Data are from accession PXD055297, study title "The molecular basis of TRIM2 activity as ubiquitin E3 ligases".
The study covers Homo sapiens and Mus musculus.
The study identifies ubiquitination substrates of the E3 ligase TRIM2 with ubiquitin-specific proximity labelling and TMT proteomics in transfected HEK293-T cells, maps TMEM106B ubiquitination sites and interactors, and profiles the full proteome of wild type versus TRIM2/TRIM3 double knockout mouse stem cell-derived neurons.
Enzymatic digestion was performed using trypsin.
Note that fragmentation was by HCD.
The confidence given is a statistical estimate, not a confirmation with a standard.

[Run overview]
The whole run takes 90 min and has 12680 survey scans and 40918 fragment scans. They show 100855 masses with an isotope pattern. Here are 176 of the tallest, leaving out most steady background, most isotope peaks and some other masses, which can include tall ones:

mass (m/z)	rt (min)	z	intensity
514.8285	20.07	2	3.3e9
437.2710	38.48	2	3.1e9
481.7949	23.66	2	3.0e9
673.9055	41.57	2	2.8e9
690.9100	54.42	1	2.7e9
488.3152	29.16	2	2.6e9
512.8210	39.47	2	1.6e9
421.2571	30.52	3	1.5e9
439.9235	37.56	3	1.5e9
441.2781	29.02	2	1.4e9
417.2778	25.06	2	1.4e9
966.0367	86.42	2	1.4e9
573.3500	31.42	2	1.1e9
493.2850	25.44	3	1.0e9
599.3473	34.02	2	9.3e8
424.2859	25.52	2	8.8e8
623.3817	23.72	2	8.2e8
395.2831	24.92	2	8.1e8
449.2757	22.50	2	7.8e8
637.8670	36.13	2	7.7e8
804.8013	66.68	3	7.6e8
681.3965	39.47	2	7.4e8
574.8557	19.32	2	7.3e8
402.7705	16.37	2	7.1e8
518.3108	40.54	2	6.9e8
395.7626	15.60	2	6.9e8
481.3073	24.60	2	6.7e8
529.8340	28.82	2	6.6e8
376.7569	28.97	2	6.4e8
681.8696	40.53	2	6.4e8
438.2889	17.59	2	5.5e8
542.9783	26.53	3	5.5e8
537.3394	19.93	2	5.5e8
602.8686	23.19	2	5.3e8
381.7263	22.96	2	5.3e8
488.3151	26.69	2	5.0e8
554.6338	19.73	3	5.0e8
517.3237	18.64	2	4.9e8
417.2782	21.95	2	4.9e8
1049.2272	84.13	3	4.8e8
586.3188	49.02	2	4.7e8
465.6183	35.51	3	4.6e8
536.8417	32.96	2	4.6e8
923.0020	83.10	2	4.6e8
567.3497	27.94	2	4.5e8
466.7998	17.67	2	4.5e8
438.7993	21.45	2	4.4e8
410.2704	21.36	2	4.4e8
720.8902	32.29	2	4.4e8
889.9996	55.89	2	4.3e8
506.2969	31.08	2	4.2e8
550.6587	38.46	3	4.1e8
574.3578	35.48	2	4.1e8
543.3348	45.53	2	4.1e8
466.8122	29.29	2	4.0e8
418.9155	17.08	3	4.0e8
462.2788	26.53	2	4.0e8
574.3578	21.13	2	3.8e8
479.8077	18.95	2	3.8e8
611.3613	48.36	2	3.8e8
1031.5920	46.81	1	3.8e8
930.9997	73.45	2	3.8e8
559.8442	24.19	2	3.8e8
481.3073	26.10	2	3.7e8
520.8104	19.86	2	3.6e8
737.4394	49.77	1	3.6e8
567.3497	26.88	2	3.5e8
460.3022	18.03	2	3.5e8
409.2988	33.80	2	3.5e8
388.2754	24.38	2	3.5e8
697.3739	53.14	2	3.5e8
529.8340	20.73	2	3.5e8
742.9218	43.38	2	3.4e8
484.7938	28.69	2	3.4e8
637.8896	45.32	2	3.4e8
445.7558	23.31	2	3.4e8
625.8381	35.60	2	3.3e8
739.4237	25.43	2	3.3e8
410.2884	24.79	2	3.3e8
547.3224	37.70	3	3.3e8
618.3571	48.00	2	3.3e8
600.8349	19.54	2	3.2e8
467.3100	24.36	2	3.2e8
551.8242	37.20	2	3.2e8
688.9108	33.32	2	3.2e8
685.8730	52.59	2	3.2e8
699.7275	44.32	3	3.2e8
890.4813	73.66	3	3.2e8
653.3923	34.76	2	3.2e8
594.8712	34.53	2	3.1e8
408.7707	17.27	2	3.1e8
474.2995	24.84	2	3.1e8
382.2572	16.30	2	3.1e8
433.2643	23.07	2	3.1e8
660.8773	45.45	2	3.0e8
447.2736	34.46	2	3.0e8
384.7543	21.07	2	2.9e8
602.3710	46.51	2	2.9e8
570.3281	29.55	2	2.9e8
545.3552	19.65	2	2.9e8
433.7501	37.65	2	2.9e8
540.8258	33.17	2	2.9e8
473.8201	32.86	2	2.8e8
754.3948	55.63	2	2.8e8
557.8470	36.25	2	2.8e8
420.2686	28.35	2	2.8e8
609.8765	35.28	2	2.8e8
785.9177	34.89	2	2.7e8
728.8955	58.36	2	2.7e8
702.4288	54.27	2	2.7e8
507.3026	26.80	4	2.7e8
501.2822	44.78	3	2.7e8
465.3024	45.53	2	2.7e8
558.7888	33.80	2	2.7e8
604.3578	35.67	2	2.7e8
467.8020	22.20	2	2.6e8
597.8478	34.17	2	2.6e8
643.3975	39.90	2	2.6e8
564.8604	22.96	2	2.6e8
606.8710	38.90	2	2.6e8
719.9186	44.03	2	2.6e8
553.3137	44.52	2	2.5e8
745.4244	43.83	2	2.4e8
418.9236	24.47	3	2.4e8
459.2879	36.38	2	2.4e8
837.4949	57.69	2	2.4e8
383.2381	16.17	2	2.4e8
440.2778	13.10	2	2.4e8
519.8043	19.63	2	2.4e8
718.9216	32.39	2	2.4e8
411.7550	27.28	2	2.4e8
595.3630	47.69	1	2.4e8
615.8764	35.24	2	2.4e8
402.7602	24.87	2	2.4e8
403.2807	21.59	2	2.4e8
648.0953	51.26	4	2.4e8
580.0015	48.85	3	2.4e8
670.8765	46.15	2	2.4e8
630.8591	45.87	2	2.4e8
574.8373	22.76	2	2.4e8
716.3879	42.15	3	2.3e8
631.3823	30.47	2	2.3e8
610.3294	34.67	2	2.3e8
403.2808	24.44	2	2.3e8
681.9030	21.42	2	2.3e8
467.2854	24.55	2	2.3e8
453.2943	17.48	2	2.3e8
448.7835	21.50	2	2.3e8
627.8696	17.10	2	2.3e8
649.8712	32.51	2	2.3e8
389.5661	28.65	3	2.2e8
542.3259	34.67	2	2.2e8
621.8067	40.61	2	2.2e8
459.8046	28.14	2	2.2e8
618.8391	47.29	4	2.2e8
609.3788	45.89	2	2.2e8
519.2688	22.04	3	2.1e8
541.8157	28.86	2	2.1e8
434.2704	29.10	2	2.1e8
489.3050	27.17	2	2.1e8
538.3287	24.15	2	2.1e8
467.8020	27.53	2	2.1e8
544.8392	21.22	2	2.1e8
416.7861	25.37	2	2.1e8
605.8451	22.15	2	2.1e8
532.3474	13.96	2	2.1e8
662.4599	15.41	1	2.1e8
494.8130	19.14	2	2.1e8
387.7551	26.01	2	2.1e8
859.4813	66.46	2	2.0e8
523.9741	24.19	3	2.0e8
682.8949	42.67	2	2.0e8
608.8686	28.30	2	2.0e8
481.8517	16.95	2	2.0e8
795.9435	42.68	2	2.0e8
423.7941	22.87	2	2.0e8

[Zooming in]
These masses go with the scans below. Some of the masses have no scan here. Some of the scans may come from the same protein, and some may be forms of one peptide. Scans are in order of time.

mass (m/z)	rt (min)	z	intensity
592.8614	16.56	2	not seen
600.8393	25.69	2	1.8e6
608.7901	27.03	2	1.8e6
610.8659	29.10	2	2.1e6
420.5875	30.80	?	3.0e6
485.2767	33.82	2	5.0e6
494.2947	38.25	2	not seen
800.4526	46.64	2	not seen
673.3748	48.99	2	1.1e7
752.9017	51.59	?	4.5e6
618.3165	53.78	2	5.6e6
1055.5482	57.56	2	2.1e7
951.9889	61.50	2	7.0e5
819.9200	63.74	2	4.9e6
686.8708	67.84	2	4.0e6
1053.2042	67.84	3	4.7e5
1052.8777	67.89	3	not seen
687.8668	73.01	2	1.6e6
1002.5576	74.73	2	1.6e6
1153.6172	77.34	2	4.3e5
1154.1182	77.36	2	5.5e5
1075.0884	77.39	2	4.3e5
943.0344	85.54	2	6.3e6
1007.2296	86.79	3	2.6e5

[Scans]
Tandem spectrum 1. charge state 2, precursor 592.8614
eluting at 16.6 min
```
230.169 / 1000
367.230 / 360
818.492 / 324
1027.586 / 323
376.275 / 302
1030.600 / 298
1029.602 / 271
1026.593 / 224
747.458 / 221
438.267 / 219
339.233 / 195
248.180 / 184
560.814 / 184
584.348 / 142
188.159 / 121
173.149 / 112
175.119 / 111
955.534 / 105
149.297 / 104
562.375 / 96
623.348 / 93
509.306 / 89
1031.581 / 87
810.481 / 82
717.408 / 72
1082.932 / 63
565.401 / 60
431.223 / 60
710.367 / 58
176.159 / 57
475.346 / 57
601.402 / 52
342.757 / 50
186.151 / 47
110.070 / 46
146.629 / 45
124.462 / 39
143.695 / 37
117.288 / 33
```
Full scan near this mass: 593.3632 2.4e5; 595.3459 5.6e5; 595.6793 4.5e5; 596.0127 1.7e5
Top candidate: [+229.1629]-HAANSVK[+229.1629] [99%]
Source protein: Succinate-semialdehyde dehydrogenase, mitochondrial (Aldh5a1, Q8BWF0)
Fragment matches:
- 110.070: imm(H)
- 230.169: whole tag
- 339.233: a1+
- 367.230: b1+
- 376.275: y1+
- 438.267: b2+
- 475.346: y2+
- 509.306: b3+
- 562.375: y3+
- 584.348: prec-NH3++
- 623.348: b4+
- 710.367: b5+
- 747.458: y5+
- 818.492: y6+

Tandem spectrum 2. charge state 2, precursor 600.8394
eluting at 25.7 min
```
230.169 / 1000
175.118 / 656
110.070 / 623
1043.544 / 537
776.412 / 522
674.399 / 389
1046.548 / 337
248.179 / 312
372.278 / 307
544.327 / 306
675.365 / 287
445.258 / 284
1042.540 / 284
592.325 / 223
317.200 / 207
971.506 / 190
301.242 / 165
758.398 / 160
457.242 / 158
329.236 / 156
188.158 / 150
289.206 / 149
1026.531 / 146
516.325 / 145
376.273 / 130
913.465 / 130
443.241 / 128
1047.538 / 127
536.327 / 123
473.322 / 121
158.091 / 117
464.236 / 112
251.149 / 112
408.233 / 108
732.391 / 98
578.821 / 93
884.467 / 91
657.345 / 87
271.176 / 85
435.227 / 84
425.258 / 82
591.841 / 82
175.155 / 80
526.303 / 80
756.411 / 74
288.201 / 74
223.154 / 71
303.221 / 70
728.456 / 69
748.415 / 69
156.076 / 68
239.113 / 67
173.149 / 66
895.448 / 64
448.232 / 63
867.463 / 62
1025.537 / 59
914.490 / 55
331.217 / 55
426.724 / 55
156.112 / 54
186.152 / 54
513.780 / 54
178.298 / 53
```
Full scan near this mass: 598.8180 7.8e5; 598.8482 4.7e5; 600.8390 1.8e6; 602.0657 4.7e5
Top candidate: [+229.1629]-SQVMTHLR [99%]
Source protein: Amyloid-beta precursor protein (App, P12023)
Fragment matches:
- 110.070: imm(H)
- 158.091: y1-NH3+
- 175.118: y1+
- 223.154: HL-CO internal
- 230.169: whole tag
- 239.113: TH internal
- 251.149: HL internal
- 271.176: y2-NH3+
- 288.201: y2+
- 289.206: a1+
- 317.200: b1+
- 408.233: y3-NH3+
- 425.258: y3+
- 445.258: b2+
- 448.232: b6-H2O++
- 457.242: b6++
- 513.780: b7++
- 516.325: a3+
- 526.303: y4+
- 544.327: b3+
- 592.325: prec-NH3++
- 657.345: y5+
- 675.365: b4+
- 748.415: a5+
- 756.411: y6+
- 758.398: b5-H2O+
- 776.412: b5+
- 884.467: y7+
- 895.448: b6-H2O+
- 913.465: b6+

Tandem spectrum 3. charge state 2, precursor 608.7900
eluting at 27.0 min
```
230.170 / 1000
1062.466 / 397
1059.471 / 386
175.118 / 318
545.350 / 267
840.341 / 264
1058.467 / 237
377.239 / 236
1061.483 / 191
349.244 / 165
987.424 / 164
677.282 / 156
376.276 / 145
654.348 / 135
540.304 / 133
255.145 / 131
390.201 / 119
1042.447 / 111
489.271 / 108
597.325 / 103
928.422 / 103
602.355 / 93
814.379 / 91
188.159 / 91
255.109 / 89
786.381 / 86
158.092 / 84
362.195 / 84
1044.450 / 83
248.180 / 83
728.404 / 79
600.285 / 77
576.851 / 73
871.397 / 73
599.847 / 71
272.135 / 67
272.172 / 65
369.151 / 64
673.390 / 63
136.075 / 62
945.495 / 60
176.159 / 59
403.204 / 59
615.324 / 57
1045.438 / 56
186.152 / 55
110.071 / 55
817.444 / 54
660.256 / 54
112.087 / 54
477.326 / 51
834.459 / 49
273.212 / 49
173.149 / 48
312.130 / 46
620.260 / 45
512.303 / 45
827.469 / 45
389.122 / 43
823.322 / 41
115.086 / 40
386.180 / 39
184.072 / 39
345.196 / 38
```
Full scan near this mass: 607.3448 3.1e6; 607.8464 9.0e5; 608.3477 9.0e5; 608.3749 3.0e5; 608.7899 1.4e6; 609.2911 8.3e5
Top candidate: [+229.1629]-FYGGC[+57.0215]GGNR [99%]
Source protein: Amyloid-beta precursor protein (App, P12023)
Fragment matches:
- 112.087: imm(R-NH3)
- 136.075: imm(Y)
- 158.092: y1-NH3+
- 175.118: y1+
- 230.170: whole tag
- 272.135: y2-NH3+
- 349.244: a1+
- 377.239: b1+
- 386.180: y4-NH3+
- 389.122: C[+57.0215]GGN internal
- 403.204: y4+
- 512.303: a2+
- 540.304: b2+
- 597.325: b3+
- 600.285: prec-NH3++
- 620.260: y6+
- 654.348: b4+
- 660.256: y7-NH3+
- 677.282: y7+
- 786.381: a5+
- 814.379: b5+
- 823.322: y8-NH3+
- 840.341: y8+
- 871.397: b6+
- 928.422: b7+

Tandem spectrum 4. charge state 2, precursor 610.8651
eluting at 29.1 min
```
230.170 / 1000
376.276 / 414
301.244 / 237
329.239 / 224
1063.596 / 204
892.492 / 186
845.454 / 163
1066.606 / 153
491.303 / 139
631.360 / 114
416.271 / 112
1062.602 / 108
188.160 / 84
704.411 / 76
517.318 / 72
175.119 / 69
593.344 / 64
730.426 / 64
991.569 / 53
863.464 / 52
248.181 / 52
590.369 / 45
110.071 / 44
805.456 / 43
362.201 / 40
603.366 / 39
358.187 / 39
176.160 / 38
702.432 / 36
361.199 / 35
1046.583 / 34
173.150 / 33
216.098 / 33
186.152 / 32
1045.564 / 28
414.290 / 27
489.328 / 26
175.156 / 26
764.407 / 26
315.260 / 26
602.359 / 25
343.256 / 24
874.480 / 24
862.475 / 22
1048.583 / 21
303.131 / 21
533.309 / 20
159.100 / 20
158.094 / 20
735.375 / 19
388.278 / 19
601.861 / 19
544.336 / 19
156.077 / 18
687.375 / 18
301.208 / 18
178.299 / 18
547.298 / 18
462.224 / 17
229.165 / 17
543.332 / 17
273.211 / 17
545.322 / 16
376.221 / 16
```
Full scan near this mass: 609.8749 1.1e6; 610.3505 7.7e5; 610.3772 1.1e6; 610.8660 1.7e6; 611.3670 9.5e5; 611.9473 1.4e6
Top candidate: [+229.1629]-VSTNVDK[+229.1629] [99%]
Source protein: S-adenosyl-L-methionine-dependent tRNA 4-demethylwyosine synthase TYW1 (Tyw1, Q8BJM7)
Fragment matches:
- 216.098: TN internal
- 230.170: whole tag
- 301.244: a1+
- 303.131: STN internal
- 329.239: b1+
- 376.276: y1+
- 388.278: a2+
- 416.271: b2+
- 489.328: a3+
- 491.303: y2+
- 517.318: b3+
- 590.369: y3+
- 601.861: prec-H2O++
- 602.359: prec-NH3++
- 603.366: a4+
- 631.360: b4+
- 702.432: a5+
- 704.411: y4+
- 730.426: b5+
- 805.456: y5+
- 845.454: b6+
- 874.480: y6-H2O+
- 892.492: y6+

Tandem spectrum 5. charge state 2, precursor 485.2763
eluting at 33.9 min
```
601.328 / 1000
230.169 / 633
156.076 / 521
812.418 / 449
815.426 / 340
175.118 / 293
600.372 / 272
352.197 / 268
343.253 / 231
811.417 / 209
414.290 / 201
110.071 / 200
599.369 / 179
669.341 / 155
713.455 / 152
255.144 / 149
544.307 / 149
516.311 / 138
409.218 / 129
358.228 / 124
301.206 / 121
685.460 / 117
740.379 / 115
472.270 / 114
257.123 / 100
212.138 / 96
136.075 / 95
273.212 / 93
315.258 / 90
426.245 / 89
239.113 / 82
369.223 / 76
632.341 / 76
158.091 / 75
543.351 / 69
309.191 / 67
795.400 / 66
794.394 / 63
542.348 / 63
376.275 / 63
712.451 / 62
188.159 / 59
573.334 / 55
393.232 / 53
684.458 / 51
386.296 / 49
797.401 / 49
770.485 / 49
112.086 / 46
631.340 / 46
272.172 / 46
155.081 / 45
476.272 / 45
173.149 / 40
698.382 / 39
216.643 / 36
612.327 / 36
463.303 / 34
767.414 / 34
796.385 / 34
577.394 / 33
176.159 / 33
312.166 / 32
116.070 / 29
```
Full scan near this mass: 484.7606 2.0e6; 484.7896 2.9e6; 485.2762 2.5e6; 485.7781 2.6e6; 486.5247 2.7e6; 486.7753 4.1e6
Top candidate: [+229.1629]-AGWGPPR [99%]
Source protein: Branched-chain-amino-acid aminotransferase, mitochondrial (Bcat2, O35855)
Fragment matches:
- 112.086: imm(R-NH3)
- 158.091: y1-NH3+
- 175.118: y1+
- 230.169: whole tag
- 255.144: y2-NH3+
- 272.172: y2+
- 273.212: a1+
- 301.206: b1+
- 352.197: y3-NH3+
- 358.228: b2+
- 369.223: y3+
- 409.218: y4-NH3+
- 426.245: y4+
- 476.272: prec-H2O++
- 516.311: a3+
- 544.307: b3+
- 573.334: a4+
- 601.328: b4+
- 612.327: y5+
- 669.341: y6+
- 698.382: b5+

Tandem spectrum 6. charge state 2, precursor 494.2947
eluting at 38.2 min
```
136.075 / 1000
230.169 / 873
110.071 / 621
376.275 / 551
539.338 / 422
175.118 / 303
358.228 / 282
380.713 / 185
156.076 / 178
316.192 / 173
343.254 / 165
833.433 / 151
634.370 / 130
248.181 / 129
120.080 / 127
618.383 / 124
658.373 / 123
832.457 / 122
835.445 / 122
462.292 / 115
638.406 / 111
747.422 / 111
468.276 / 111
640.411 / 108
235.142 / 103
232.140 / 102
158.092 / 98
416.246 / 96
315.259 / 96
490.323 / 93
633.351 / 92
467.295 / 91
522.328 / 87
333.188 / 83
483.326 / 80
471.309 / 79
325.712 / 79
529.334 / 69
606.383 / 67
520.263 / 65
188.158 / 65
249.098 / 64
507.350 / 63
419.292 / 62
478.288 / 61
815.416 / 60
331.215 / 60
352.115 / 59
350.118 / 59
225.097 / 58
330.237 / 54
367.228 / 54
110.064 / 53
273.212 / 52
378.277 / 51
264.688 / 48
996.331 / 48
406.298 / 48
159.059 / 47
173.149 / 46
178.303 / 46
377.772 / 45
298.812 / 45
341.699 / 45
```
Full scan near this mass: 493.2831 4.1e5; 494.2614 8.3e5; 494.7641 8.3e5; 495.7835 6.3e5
Top candidate: not identified

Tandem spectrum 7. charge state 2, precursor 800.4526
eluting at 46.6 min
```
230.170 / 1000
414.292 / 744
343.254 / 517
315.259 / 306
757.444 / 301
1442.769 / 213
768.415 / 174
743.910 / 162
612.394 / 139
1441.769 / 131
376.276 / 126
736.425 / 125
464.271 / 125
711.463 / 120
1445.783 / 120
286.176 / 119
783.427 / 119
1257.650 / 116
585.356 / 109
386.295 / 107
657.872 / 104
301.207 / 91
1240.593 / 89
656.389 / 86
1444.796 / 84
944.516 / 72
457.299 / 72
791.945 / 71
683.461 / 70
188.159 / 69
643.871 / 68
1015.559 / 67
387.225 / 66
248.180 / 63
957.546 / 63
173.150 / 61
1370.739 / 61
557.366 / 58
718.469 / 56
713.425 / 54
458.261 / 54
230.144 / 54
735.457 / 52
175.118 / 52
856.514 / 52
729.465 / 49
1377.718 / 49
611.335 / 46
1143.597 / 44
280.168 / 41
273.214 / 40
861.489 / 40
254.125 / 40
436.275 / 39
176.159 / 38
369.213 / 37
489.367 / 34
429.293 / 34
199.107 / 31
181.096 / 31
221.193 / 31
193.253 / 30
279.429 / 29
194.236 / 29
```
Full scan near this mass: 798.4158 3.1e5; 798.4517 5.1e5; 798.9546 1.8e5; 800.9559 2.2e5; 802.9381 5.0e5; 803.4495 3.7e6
Top candidate: [+229.1629]-LNQATVTSNRPGL [99%]
Source protein: Cytochrome c oxidase subunit 2 (Mtco2, P00405)
Fragment matches:
- 230.170: whole tag
- 286.176: y3+
- 315.259: a1+
- 343.254: b1+
- 457.299: b2+
- 557.366: a3+
- 585.356: b3+
- 656.389: b4+
- 657.872: b10++
- 757.444: b5+
- 791.945: prec-NH3++
- 856.514: b6+
- 944.516: y9+
- 957.546: b7+
- 1015.559: y10+
- 1143.597: y11+
- 1257.650: y12+

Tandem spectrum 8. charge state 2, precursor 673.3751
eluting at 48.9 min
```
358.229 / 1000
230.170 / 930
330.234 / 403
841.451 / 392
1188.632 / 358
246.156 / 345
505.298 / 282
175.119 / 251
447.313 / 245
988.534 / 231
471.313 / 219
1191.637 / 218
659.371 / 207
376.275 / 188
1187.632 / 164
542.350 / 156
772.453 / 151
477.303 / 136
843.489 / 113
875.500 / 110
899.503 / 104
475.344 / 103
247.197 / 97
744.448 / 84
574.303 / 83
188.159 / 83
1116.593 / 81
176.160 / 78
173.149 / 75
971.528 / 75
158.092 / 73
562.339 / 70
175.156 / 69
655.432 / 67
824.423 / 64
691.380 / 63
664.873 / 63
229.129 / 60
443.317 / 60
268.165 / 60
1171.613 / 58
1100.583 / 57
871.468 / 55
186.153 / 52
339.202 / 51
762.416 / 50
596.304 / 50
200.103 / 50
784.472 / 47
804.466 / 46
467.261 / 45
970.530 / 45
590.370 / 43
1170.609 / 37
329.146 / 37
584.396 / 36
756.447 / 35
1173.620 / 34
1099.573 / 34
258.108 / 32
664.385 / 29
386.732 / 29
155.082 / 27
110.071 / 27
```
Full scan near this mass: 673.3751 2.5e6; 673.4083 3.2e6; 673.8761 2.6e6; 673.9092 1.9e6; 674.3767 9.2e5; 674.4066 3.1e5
Top candidate: [+229.1629]-QFPGLAQEAR [99%]
Source protein: Protein O-linked-mannose beta-1,4-N-acetylglucosaminyltransferase 2 (Pomgnt2, Q8BW41)
Fragment matches:
- 155.082: PG internal
- 158.092: y1-NH3+
- 175.119: y1+
- 200.103: AQ internal
- 229.129: y2-NH3+
- 230.170: whole tag
- 246.156: y2+
- 258.108: QE internal
- 268.165: PGL internal
- 329.146: AQE internal
- 330.234: a1+
- 339.202: PGLA internal
- 358.229: b1+
- 467.261: PGLAQ internal
- 477.303: a2+
- 505.298: b2+
- 574.303: y5+
- 596.304: PGLAQE internal
- 659.371: b4+
- 772.453: b5+
- 824.423: y8-NH3+
- 841.451: y8+
- 843.489: b6+
- 988.534: y9+
- 1100.583: b8+
- 1171.613: b9+
Probable second peptide in the scan: [+229.1629]-QLALEDAK[+229.1629], charge 2, m/z 673.41; its peaks: y1+ 376.275, y2+ 447.313, b2+ 471.313, b3+ 542.350, y3+ 562.339, b4+ 655.432, y4+ 691.380, b5+ 784.472, y5+ 804.466, y6+ 875.500, b6+ 899.503

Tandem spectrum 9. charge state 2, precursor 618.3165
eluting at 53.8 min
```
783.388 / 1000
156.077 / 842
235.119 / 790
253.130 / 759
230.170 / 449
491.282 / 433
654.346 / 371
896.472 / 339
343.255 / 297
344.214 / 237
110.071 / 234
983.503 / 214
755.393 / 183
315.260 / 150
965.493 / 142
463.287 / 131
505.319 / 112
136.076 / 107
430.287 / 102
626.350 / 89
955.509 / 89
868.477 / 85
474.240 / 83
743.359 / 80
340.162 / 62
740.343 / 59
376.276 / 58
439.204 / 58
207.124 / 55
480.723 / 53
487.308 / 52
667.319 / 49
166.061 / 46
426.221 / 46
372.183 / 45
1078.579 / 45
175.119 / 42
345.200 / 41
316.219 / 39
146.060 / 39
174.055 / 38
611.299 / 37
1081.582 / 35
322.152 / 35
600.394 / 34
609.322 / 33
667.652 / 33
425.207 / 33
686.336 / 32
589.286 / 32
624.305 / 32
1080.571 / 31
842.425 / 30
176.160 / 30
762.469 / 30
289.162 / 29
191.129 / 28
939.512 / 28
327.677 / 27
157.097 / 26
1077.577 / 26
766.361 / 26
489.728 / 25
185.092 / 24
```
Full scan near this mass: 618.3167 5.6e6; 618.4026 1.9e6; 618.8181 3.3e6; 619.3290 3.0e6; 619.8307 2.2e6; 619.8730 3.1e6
Top candidate: [+229.1629]-NFYELSPH [99%]
Source protein: Unconventional myosin-Ib (Myo1b, P46735)
Fragment matches:
- 110.071: imm(H)
- 136.076: imm(Y)
- 156.077: y1+
- 157.097: SP-CO internal
- 185.092: SP internal
- 230.170: whole tag
- 235.119: y2-H2O+
- 253.130: y2+
- 316.219: a1+
- 322.152: y3-H2O+
- 340.162: y3+
- 344.214: b1+
- 463.287: a2+
- 491.282: b2+
- 626.350: a3+
- 654.346: b3+
- 755.393: a4+
- 766.361: b4-NH3+
- 783.388: b4+
- 868.477: a5+
- 896.472: b5+
- 955.509: a6+
- 965.493: b6-H2O+
- 983.503: b6+

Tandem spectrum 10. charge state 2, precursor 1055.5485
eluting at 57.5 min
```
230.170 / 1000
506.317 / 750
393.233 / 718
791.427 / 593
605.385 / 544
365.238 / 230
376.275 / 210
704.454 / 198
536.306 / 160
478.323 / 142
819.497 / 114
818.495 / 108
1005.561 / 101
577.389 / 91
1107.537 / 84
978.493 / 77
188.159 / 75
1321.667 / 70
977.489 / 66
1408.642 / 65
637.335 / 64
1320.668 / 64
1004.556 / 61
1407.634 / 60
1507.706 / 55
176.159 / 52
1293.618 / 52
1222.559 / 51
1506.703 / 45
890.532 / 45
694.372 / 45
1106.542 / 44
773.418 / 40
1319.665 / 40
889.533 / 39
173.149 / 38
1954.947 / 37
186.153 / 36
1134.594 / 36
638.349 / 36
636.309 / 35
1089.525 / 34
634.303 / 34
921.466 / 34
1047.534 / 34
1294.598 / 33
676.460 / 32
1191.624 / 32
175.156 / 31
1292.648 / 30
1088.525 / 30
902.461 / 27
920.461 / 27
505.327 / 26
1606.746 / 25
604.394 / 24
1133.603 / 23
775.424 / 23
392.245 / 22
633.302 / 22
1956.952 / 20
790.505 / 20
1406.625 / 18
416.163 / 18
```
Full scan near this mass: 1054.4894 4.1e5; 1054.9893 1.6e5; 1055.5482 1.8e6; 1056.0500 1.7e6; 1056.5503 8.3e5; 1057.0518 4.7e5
Top candidate: [+229.1629]-YLVVNADEGEPGTC[+57.0215]K[+229.1629] [99%]
Source protein: NADH dehydrogenase [ubiquinone] flavoprotein 1, mitochondrial (Ndufv1, Q91YT0)
Fragment matches:
- 230.170: whole tag
- 365.238: a1+
- 376.275: y1+
- 393.233: b1+
- 478.323: a2+
- 506.317: b2+
- 536.306: y2+
- 577.389: a3+
- 605.385: b3+
- 676.460: a4+
- 694.372: y4+
- 704.454: b4+
- 773.418: y5-H2O+
- 790.505: a5+
- 791.427: y5+
- 818.495: b5+
- 819.497: b5+ M+1
- 889.533: b6+
- 902.461: y6-H2O+
- 920.461: y6+
- 977.489: y7+
- 978.493: y7+ M+1
- 1004.556: b7+
- 1088.525: y8-H2O+
- 1089.525: y8-H2O+ M+1
- 1106.542: y8+
- 1133.603: b8+
- 1319.665: b10+
- 1320.668: b10+ M+1
- 1321.667: b10+ M+2

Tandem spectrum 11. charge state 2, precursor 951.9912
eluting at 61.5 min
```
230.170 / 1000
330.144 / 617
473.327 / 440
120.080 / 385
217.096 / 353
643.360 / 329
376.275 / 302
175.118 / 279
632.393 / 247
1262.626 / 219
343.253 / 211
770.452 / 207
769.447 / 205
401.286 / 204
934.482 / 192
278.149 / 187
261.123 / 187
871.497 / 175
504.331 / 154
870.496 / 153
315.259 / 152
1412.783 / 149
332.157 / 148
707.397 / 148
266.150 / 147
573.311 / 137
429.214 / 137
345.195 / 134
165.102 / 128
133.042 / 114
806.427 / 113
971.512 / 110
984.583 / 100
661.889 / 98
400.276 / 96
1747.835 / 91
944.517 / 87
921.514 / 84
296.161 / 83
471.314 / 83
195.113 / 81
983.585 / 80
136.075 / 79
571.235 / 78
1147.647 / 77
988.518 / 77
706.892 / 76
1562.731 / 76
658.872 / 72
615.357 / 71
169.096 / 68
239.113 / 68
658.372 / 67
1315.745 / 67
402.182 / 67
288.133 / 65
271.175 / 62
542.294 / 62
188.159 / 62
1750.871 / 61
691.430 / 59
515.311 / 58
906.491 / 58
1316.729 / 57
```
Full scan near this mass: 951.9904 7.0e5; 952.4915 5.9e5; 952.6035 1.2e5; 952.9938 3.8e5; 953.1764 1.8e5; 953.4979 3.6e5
Top candidate: [+42.0106]-AFC[+57.0215]APPAYLTHQQK[+229.1629] [90%]
Source protein: NADH dehydrogenase [ubiquinone] 1 beta subcomplex subunit 9 (Ndufb9, Q9CQJ8)
Fragment matches:
- 120.080: imm(F)
- 133.042: imm(C(cam))
- 136.075: imm(Y)
- 230.170: whole tag
- 261.123: b2+
- 376.275: y1+
- 504.331: y2+
- 571.235: b5-H2O+
- 615.357: y3-NH3+
- 632.393: y3+
- 769.447: y4+
- 870.496: y5+
- 983.585: y6+

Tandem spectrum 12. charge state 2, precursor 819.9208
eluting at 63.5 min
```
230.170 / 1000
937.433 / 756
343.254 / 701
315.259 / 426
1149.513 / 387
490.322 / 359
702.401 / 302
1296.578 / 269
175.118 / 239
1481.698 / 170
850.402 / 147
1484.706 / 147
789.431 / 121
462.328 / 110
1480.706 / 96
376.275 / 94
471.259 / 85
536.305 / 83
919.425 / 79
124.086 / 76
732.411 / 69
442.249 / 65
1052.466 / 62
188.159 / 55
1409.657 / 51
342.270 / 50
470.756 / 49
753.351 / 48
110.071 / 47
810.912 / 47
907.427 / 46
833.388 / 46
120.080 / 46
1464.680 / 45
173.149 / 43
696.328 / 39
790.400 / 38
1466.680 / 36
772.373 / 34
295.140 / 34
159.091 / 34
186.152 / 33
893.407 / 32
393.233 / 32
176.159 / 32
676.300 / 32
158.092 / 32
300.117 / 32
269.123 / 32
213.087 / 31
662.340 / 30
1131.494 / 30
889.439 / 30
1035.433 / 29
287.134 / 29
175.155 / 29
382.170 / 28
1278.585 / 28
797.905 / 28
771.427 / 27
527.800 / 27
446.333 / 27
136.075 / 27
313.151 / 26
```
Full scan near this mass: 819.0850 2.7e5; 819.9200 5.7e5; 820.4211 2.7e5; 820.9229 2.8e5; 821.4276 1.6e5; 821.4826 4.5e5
Top candidate: [+229.1629]-IFPDSPGGTSFER [99%]
Source protein: NADH dehydrogenase [ubiquinone] 1 beta subcomplex subunit 9 (Ndufb9, Q9CQJ8)
Fragment matches:
- 120.080: imm(F)
- 158.092: y1-NH3+
- 175.118: y1+
- 213.087: PD internal
- 230.170: whole tag
- 287.134: y2-NH3+
- 300.117: PDS internal
- 313.151: PGGT internal
- 315.259: a1+
- 343.254: b1+
- 462.328: a2+
- 490.322: b2+
- 696.328: y6+
- 702.401: b4+
- 753.351: y7+
- 771.427: b5-H2O+
- 789.431: b5+
- 810.912: prec-H2O++
- 850.402: y8+
- 919.425: y9-H2O+
- 937.433: y9+
- 1035.433: y10-NH3+
- 1052.466: y10+
- 1131.494: y11-H2O+
- 1149.513: y11+
- 1296.578: y12+

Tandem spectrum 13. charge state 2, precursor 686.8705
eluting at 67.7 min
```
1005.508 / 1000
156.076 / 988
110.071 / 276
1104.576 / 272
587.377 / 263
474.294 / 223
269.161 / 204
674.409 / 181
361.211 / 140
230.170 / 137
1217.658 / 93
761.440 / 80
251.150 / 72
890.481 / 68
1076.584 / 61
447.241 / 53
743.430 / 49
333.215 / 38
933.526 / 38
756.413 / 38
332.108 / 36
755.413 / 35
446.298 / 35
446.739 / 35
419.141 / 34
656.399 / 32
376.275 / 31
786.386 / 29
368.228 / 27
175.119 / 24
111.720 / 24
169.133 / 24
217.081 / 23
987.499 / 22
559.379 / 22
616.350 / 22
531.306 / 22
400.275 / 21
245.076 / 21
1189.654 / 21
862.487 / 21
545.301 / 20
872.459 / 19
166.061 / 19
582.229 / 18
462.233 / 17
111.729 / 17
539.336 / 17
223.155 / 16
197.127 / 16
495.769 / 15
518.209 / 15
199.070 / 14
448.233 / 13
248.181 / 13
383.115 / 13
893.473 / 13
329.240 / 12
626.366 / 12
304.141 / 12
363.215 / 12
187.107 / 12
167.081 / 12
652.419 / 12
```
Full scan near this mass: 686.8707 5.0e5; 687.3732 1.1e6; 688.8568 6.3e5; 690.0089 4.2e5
Top candidate: [+229.1629]-MLISSEDVLH [99%]
Source protein: Cytochrome c oxidase subunit 2 (Mtco2, P00405)
Fragment matches:
- 110.071: imm(H)
- 156.076: y1+
- 199.070: SE-H2O internal
- 217.081: SE internal
- 230.170: whole tag
- 245.076: ED internal
- 251.150: y2-H2O+
- 269.161: y2+
- 332.108: SED internal
- 333.215: a1+
- 361.211: b1+
- 368.228: y3+
- 419.141: SSED internal
- 446.298: a2+
- 474.294: b2+
- 559.379: a3+
- 587.377: b3+
- 656.399: b4-H2O+
- 674.409: b4+
- 743.430: b5-H2O+
- 761.440: b5+
- 862.487: a6+
- 890.481: b6+
- 987.499: b7-H2O+
- 1005.508: b7+
- 1076.584: a8+
- 1104.576: b8+
- 1217.658: b9+

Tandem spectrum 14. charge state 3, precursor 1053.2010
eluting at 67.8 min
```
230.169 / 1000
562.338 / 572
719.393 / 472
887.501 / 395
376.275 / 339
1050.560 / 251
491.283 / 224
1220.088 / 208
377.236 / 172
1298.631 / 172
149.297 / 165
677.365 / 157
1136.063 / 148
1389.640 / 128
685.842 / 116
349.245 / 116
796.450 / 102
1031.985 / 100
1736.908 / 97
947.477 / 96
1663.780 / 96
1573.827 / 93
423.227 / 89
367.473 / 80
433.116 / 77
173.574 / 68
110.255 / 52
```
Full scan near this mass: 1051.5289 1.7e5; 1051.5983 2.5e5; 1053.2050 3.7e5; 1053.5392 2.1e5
Top candidate: [+229.1629]-FNIDGNNERPTPPPN[+0.9840]VDYPLDGEK[+229.1629] [40%] / [+229.1629]-FNIDGNN[+0.9840]ERPTPPPNVDYPLDGEK[+229.1629] [20%] / [+229.1629]-FNIDGN[+0.9840]NERPTPPPNVDYPLDGEK[+229.1629] [20%]
Source protein: Actin-related protein 10 (Actr10, Q9QZB7)
Fragment matches (top candidate):
- 230.169: whole tag
- 349.245: a1+
- 376.275: y1+
- 377.236: b1+
- 491.283: b2+
- 562.338: y3+
- 677.365: y4+
- 719.393: b4+
- 887.501: y6+
- 947.477: b15++
- 1050.560: y7+
- 1136.063: b18++
- 1220.088: y20++
- 1298.631: b21++

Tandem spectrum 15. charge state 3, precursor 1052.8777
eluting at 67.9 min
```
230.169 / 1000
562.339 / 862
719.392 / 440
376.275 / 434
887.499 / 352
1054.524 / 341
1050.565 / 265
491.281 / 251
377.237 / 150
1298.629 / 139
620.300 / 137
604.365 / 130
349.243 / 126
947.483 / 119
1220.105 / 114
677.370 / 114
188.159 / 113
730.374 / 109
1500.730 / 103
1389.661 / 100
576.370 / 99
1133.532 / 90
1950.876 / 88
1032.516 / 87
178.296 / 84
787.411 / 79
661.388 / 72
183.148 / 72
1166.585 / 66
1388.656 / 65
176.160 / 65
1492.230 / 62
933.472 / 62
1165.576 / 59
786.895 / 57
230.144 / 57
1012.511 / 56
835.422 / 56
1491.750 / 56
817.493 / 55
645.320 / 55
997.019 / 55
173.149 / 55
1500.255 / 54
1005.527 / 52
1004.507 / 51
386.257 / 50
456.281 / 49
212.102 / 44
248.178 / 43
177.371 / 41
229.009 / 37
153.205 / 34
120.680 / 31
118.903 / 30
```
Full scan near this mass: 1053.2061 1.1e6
Top candidate: [+229.1629]-FNIDGNNERPTPPPNVDYPLDGEK[+229.1629] [90%]
Source protein: Actin-related protein 10 (Actr10, Q9QZB7)
Fragment matches:
- 212.102: PN internal
- 230.169: whole tag
- 349.243: a1+
- 376.275: y1+
- 377.237: b1+
- 491.281: b2+
- 562.339: y3+
- 576.370: a3+
- 604.365: b3+
- 620.300: PPPNVD internal
- 645.320: b9++
- 677.370: y4+
- 719.392: b4+
- 786.895: y12++
- 835.422: y13++
- 887.499: y6+
- 1004.507: b7+
- 1050.565: y7+
- 1133.532: b8+
- 1165.576: y8+
- 1166.585: y8+ M+1

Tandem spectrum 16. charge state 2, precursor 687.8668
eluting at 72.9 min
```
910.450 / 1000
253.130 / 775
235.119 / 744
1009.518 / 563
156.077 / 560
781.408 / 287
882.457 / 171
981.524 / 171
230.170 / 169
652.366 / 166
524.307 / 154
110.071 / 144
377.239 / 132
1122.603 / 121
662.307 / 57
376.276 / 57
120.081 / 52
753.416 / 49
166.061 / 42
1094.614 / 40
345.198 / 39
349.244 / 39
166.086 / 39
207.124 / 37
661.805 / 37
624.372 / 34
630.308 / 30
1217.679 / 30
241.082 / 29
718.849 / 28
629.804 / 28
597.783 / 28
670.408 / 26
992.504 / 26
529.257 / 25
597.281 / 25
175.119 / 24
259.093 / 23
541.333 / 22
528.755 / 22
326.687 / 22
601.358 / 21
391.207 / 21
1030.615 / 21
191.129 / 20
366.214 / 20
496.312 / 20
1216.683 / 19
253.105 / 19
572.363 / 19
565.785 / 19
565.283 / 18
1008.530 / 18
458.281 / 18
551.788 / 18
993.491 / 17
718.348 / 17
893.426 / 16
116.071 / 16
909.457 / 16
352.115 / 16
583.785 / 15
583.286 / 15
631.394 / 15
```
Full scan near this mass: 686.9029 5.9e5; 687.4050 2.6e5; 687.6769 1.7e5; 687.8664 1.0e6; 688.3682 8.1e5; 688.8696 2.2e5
Top candidate: [+229.1629]-FFQEEVIPH [99%]
Source protein: Long-chain specific acyl-CoA dehydrogenase, mitochondrial (Acadl, P51174)
Fragment matches:
- 110.071: imm(H)
- 120.081: imm(F)
- 156.077: y1+
- 230.170: whole tag
- 235.119: y2-H2O+
- 241.082: EE-H2O internal
- 253.130: y2+
- 259.093: EE internal
- 349.244: a1+
- 366.214: y3+
- 377.239: b1+
- 496.312: a2+
- 524.307: b2+
- 624.372: a3+
- 652.366: b3+
- 753.416: a4+
- 781.408: b4+
- 882.457: a5+
- 893.426: b5-NH3+
- 910.450: b5+
- 981.524: a6+
- 1009.518: b6+
- 1094.614: a7+
- 1122.603: b7+

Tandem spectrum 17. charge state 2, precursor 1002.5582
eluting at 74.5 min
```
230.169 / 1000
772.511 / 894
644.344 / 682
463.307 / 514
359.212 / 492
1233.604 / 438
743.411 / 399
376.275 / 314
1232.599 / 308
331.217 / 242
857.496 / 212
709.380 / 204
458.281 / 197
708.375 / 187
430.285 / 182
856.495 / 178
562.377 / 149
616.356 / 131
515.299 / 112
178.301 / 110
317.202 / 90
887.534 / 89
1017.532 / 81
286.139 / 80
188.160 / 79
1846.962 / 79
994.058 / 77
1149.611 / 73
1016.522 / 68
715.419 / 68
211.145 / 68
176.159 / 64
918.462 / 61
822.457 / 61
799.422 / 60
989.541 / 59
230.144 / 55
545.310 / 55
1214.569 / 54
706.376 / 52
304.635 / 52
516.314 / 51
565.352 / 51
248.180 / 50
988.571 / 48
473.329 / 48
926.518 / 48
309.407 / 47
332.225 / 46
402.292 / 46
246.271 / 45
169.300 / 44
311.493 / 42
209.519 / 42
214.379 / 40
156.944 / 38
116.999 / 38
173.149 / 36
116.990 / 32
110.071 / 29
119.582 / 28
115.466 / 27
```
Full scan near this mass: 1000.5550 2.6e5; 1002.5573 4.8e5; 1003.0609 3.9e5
Top candidate: [+229.1629]-EVGEVLC[+57.0215]TDPLVSK[+229.1629] [99%]
Source protein: Succinate-semialdehyde dehydrogenase, mitochondrial (Aldh5a1, Q8BWF0)
Fragment matches:
- 211.145: PL internal
- 230.169: whole tag
- 286.139: VGE internal
- 331.217: a1+
- 359.212: b1+
- 376.275: y1+
- 430.285: a2+
- 458.281: b2+
- 463.307: y2+
- 515.299: b3+
- 562.377: y3+
- 644.344: b4+
- 715.419: a5+
- 743.411: b5+
- 772.511: y5+
- 856.495: b6+
- 887.534: y6+
- 1016.522: b7+
- 1017.532: b7+ M+1
- 1232.599: b9+
- 1233.604: b9+ M+1

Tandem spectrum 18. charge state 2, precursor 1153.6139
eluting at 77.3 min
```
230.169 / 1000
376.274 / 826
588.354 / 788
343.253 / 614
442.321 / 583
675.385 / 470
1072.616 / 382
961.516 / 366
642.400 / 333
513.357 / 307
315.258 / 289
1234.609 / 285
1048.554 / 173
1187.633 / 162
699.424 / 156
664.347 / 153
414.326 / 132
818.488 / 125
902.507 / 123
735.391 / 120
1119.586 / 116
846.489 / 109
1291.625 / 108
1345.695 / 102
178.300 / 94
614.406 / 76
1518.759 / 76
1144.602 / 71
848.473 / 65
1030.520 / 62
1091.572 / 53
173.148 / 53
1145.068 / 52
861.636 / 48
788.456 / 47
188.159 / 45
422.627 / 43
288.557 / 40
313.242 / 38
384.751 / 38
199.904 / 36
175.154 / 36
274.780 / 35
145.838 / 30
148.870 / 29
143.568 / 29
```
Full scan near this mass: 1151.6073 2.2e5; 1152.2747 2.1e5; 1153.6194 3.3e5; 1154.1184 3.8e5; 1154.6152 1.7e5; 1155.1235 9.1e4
Top candidate: [+229.1629]-LVAEGFDSAN[+0.9840]GINISPDK[+229.1629] [99%]
Source protein: Serum paraoxonase/arylesterase 2 (Pon2, Q62086)
Fragment matches:
- 230.169: whole tag
- 315.258: a1+
- 343.253: b1+
- 376.274: y1+
- 414.326: a2+
- 442.321: b2+
- 513.357: b3+
- 588.354: y3+
- 614.406: a4+
- 642.400: b4+
- 664.347: y11-H2O++
- 675.385: y4+
- 699.424: b5+
- 846.489: b6+
- 902.507: y6+
- 961.516: b7+
- 1048.554: b8+
- 1072.616: y8+
- 1119.586: b9+
- 1144.602: prec-H2O++
- 1187.633: y9+
- 1234.609: b10+
- 1291.625: b11+
- 1518.759: b13+

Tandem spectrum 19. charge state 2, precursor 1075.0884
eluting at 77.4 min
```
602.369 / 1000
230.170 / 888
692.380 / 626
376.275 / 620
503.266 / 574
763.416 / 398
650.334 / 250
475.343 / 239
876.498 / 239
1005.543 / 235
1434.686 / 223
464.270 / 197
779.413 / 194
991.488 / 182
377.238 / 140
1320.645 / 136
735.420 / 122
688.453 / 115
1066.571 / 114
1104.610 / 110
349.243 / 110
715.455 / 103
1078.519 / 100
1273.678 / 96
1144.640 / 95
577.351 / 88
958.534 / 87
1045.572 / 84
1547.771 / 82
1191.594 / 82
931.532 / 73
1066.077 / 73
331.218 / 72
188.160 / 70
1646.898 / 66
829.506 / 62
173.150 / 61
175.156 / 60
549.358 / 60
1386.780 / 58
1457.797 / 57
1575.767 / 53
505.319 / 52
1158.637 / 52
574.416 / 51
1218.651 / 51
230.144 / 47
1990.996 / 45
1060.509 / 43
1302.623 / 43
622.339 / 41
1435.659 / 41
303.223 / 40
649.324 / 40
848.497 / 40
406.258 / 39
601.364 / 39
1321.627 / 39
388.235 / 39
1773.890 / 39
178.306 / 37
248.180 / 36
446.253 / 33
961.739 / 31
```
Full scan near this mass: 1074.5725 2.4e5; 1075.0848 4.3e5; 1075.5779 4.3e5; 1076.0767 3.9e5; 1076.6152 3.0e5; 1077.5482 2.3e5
Top candidate: [+229.1629]-TGDFLIEVNNENVVK[+229.1629] [90%]
Source protein: SH3 and multiple ankyrin repeat domains protein 2 (Shank2, Q80Z38)
Fragment matches:
- 230.170: whole tag
- 303.223: a1+
- 331.218: b1+
- 376.275: y1+
- 388.235: b2+
- 475.343: y2+
- 503.266: b3+
- 574.416: y3+
- 622.339: a4+
- 650.334: b4+
- 688.453: y4+
- 735.420: a5+
- 763.416: b5+
- 876.498: b6+
- 931.532: y6+
- 1005.543: b7+
- 1045.572: y7+
- 1066.077: prec-H2O++
- 1066.571: prec-NH3++
- 1104.610: b8+
- 1144.640: y8+
- 1218.651: b9+
- 1273.678: y9+
- 1386.780: y10+
- 1575.767: b12+
- 1773.890: b14+

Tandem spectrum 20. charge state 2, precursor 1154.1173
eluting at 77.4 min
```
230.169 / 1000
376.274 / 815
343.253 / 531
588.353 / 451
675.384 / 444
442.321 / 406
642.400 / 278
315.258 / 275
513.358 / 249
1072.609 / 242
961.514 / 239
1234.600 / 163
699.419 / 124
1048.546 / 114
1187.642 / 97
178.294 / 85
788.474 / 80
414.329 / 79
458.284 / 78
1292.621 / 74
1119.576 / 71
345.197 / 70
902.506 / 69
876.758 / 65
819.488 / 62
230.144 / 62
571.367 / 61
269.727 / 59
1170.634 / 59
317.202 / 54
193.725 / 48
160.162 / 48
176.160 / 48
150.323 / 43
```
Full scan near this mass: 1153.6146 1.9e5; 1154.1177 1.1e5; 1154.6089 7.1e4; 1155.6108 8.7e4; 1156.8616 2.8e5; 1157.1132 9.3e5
Top candidate: [+229.1629]-LVAEGFDSAN[+0.9840]GINISPDK[+229.1629] selected as M+1 [90%]
Source protein: Serum paraoxonase/arylesterase 2 (Pon2, Q62086)
Fragment matches:
- 230.169: whole tag
- 315.258: a1+
- 343.253: b1+
- 376.274: y1+
- 414.329: a2+
- 442.321: b2+
- 513.358: b3+
- 588.353: y3+
- 642.400: b4+
- 675.384: y4+
- 699.419: b5+
- 788.474: y5+
- 902.506: y6+
- 961.514: b7+
- 1048.546: b8+
- 1072.609: y8+
- 1119.576: b9+
- 1187.642: y9+
- 1234.600: b10+

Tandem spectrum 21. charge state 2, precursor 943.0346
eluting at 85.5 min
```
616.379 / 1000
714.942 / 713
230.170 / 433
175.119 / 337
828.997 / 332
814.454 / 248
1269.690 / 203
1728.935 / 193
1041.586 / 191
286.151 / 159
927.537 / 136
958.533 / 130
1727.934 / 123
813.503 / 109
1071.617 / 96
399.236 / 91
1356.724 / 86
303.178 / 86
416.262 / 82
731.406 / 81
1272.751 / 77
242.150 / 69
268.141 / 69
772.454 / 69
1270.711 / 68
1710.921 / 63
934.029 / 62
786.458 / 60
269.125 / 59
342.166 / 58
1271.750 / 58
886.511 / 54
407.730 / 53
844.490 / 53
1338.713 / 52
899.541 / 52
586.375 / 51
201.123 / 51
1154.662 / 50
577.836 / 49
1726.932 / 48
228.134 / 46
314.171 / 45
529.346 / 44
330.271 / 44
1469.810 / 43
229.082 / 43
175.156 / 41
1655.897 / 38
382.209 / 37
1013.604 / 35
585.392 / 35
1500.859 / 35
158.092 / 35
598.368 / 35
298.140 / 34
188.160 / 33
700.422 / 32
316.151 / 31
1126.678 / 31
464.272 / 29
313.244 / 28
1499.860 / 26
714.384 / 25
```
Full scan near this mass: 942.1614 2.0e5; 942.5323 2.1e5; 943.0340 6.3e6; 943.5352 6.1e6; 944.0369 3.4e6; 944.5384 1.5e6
Top candidate: [+42.0106]-ADIDK[+229.1629]LNIDSIIQR [60%] / [+42.0106]-ADLDK[+229.1629]LNIDSIIQR [35%]
Source protein: Serine/threonine-protein phosphatase PP1-gamma catalytic subunit (Ppp1cc, P63087)
Fragment matches (top candidate):
- 158.092: y1-NH3+
- 175.119: y1+
- 201.123: SI internal
- 228.134: LN internal
- 229.082: b2+
- 230.170: whole tag
- 242.150: IQ internal
- 286.151: y2-NH3+
- 298.140: IDS-H2O internal
- 303.178: y2+
- 314.171: a3+
- 316.151: IDS internal
- 342.166: b3+
- 399.236: y3-NH3+
- 416.262: y3+
- 529.346: y4+
- 577.836: b8++
- 585.392: K[+229.1629]LN internal
- 586.375: IDK[+229.1629] internal
- 598.368: y5-H2O+
- 616.379: y5+
- 700.422: DK[+229.1629]LN internal
- 714.384: y6-NH3+
- 714.942: y10++
- 731.406: y6+
- 772.454: y11++
- 786.458: a5+
- 814.454: b5+
- 828.997: y12++
- 844.490: y7+
- 886.511: y13++
- 899.541: a6+
- 927.537: b6+
- 934.029: prec-H2O++
- 958.533: y8+
- 1041.586: b7+
- 1071.617: y9+
- 1154.662: b8+
- 1269.690: b9+
- 1338.713: b10-H2O+
- 1356.724: b10+
- 1469.810: b11+

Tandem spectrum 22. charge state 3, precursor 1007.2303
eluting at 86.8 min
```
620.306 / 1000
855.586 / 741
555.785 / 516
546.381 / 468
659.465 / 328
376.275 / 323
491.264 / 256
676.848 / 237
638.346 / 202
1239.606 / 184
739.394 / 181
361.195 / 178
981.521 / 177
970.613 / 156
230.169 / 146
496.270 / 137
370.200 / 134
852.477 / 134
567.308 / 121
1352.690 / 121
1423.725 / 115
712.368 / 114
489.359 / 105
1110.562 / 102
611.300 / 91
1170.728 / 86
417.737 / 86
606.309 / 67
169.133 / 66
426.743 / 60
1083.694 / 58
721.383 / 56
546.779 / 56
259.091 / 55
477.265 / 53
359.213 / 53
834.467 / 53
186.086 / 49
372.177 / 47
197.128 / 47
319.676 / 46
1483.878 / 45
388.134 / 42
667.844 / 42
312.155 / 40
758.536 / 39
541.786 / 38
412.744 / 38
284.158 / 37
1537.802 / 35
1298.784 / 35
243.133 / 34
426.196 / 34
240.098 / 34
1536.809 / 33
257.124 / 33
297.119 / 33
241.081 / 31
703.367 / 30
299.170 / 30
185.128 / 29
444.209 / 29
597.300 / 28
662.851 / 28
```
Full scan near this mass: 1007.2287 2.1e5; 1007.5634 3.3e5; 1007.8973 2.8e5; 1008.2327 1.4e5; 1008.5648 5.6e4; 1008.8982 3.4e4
Top candidate: [+229.1629]-EHAATLEEELALGQQSLDPVLGLK[+229.1629] [99%]
Source protein: Protein O-linked-mannose beta-1,4-N-acetylglucosaminyltransferase 2 (Pomgnt2, Q8BW41)
Fragment matches:
- 169.133: PV-CO internal
- 185.128: LA internal
- 186.086: GQ internal
- 197.128: PV internal
- 230.169: whole tag
- 241.081: EE-H2O internal
- 243.133: LE internal
- 257.124: QQ internal
- 259.091: EE internal
- 284.158: b3++
- 299.170: LGQ internal
- 312.155: DPV internal
- 319.676: b4++
- 359.213: b1+
- 361.195: b5-H2O++
- 370.200: b5++
- 372.177: LEE internal
- 376.275: y1+
- 388.134: EEE internal
- 417.737: b6-H2O++
- 426.743: b6++
- 444.209: QSLD internal
- 489.359: y2+
- 491.264: b7++
- 496.270: b2+
- 546.381: y3+
- 546.779: b8-H2O++
- 555.785: b8++
- 567.308: b3+
- 611.300: b9-H2O++
- 620.306: b9++
- 638.346: b4+
- 659.465: y4+
- 667.844: b10-H2O++
- 676.848: b10++
- 703.367: b11-H2O++
- 712.368: b11++
- 721.383: b5-H2O+
- 739.394: b5+
- 758.536: y5+
- 834.467: b6-H2O+
- 852.477: b6+
- 855.586: y6+
- 970.613: y7+
- 981.521: b7+
- 1083.694: y8+
- 1110.562: b8+
- 1170.728: y9+
- 1239.606: b9+
- 1298.784: y10+
- 1352.690: b10+
- 1423.725: b11+
- 1483.878: y12+
- 1536.809: b12+
- 1537.802: b12+ M+1

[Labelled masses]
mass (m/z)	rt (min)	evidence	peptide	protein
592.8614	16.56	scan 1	[+229.1629]-HAANSVK[+229.1629]	Aldh5a1
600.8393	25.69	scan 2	[+229.1629]-SQVMTHLR	App
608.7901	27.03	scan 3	[+229.1629]-FYGGC[+57.0215]GGNR	App
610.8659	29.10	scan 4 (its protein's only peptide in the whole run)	[+229.1629]-VSTNVDK[+229.1629]	Tyw1 (rests on one peptide)
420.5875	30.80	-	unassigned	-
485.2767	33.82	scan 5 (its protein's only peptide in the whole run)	[+229.1629]-AGWGPPR	Bcat2 (rests on one peptide)
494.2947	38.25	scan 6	unassigned	-
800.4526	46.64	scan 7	[+229.1629]-LNQATVTSNRPGL	Mtco2
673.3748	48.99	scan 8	[+229.1629]-QFPGLAQEAR	Pomgnt2
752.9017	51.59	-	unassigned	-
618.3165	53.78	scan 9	[+229.1629]-NFYELSPH	Myo1b
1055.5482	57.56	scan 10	[+229.1629]-YLVVNADEGEPGTC[+57.0215]K[+229.1629]	Ndufv1
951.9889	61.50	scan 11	[+42.0106]-AFC[+57.0215]APPAYLTHQQK[+229.1629]	Ndufb9
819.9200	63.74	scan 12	[+229.1629]-IFPDSPGGTSFER	Ndufb9
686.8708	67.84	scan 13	[+229.1629]-MLISSEDVLH	Mtco2
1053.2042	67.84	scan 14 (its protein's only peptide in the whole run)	[+229.1629]-FNIDGNNERPTPPPN[+0.9840]VDYPLDGEK[+229.1629] (site uncertain)	Actr10 (rests on one peptide)
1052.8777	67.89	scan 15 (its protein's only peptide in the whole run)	[+229.1629]-FNIDGNNERPTPPPNVDYPLDGEK[+229.1629]	Actr10 (rests on one peptide)
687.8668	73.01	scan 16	[+229.1629]-FFQEEVIPH	Acadl
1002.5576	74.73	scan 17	[+229.1629]-EVGEVLC[+57.0215]TDPLVSK[+229.1629]	Aldh5a1
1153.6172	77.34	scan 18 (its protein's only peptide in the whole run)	[+229.1629]-LVAEGFDSAN[+0.9840]GINISPDK[+229.1629]	Pon2 (rests on one peptide)
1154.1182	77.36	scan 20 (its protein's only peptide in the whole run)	[+229.1629]-LVAEGFDSAN[+0.9840]GINISPDK[+229.1629] selected as M+1	Pon2 (rests on one peptide)
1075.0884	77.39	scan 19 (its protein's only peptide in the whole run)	[+229.1629]-TGDFLIEVNNENVVK[+229.1629]	Shank2 (rests on one peptide)
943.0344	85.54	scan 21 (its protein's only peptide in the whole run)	[+42.0106]-ADIDK[+229.1629]LNIDSIIQR (I or L uncertain)	Ppp1cc (rests on one peptide)
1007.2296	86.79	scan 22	[+229.1629]-EHAATLEEELALGQQSLDPVLGLK[+229.1629]	Pomgnt2

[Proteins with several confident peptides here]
- Scans 1 and 17: 2 peptides of Succinate-semialdehyde dehydrogenase, mitochondrial (Aldh5a1, Q8BWF0). These scans cover residues 254-267 and 283-289 of its 523 residues.
- Scans 2 and 3: 2 peptides of Amyloid-beta precursor protein (App, P12023). These scans cover residues 320-328 and 528-535 of its 770 residues.
- Scans 7 and 13: 2 peptides of Cytochrome c oxidase subunit 2 (Mtco2, P00405). These scans cover residues 152-161 and 179-191 of its 227 residues.
- Scans 8 and 22: 2 peptides of Protein O-linked-mannose beta-1,4-N-acetylglucosaminyltransferase 2 (Pomgnt2, Q8BW41). These scans cover residues 27-50 and 181-190 of its 580 residues.
- Scans 11 and 12: 2 peptides of NADH dehydrogenase [ubiquinone] 1 beta subcomplex subunit 9 (Ndufb9, Q9CQJ8). These scans cover residues 2-15 and 81-93 of its 179 residues.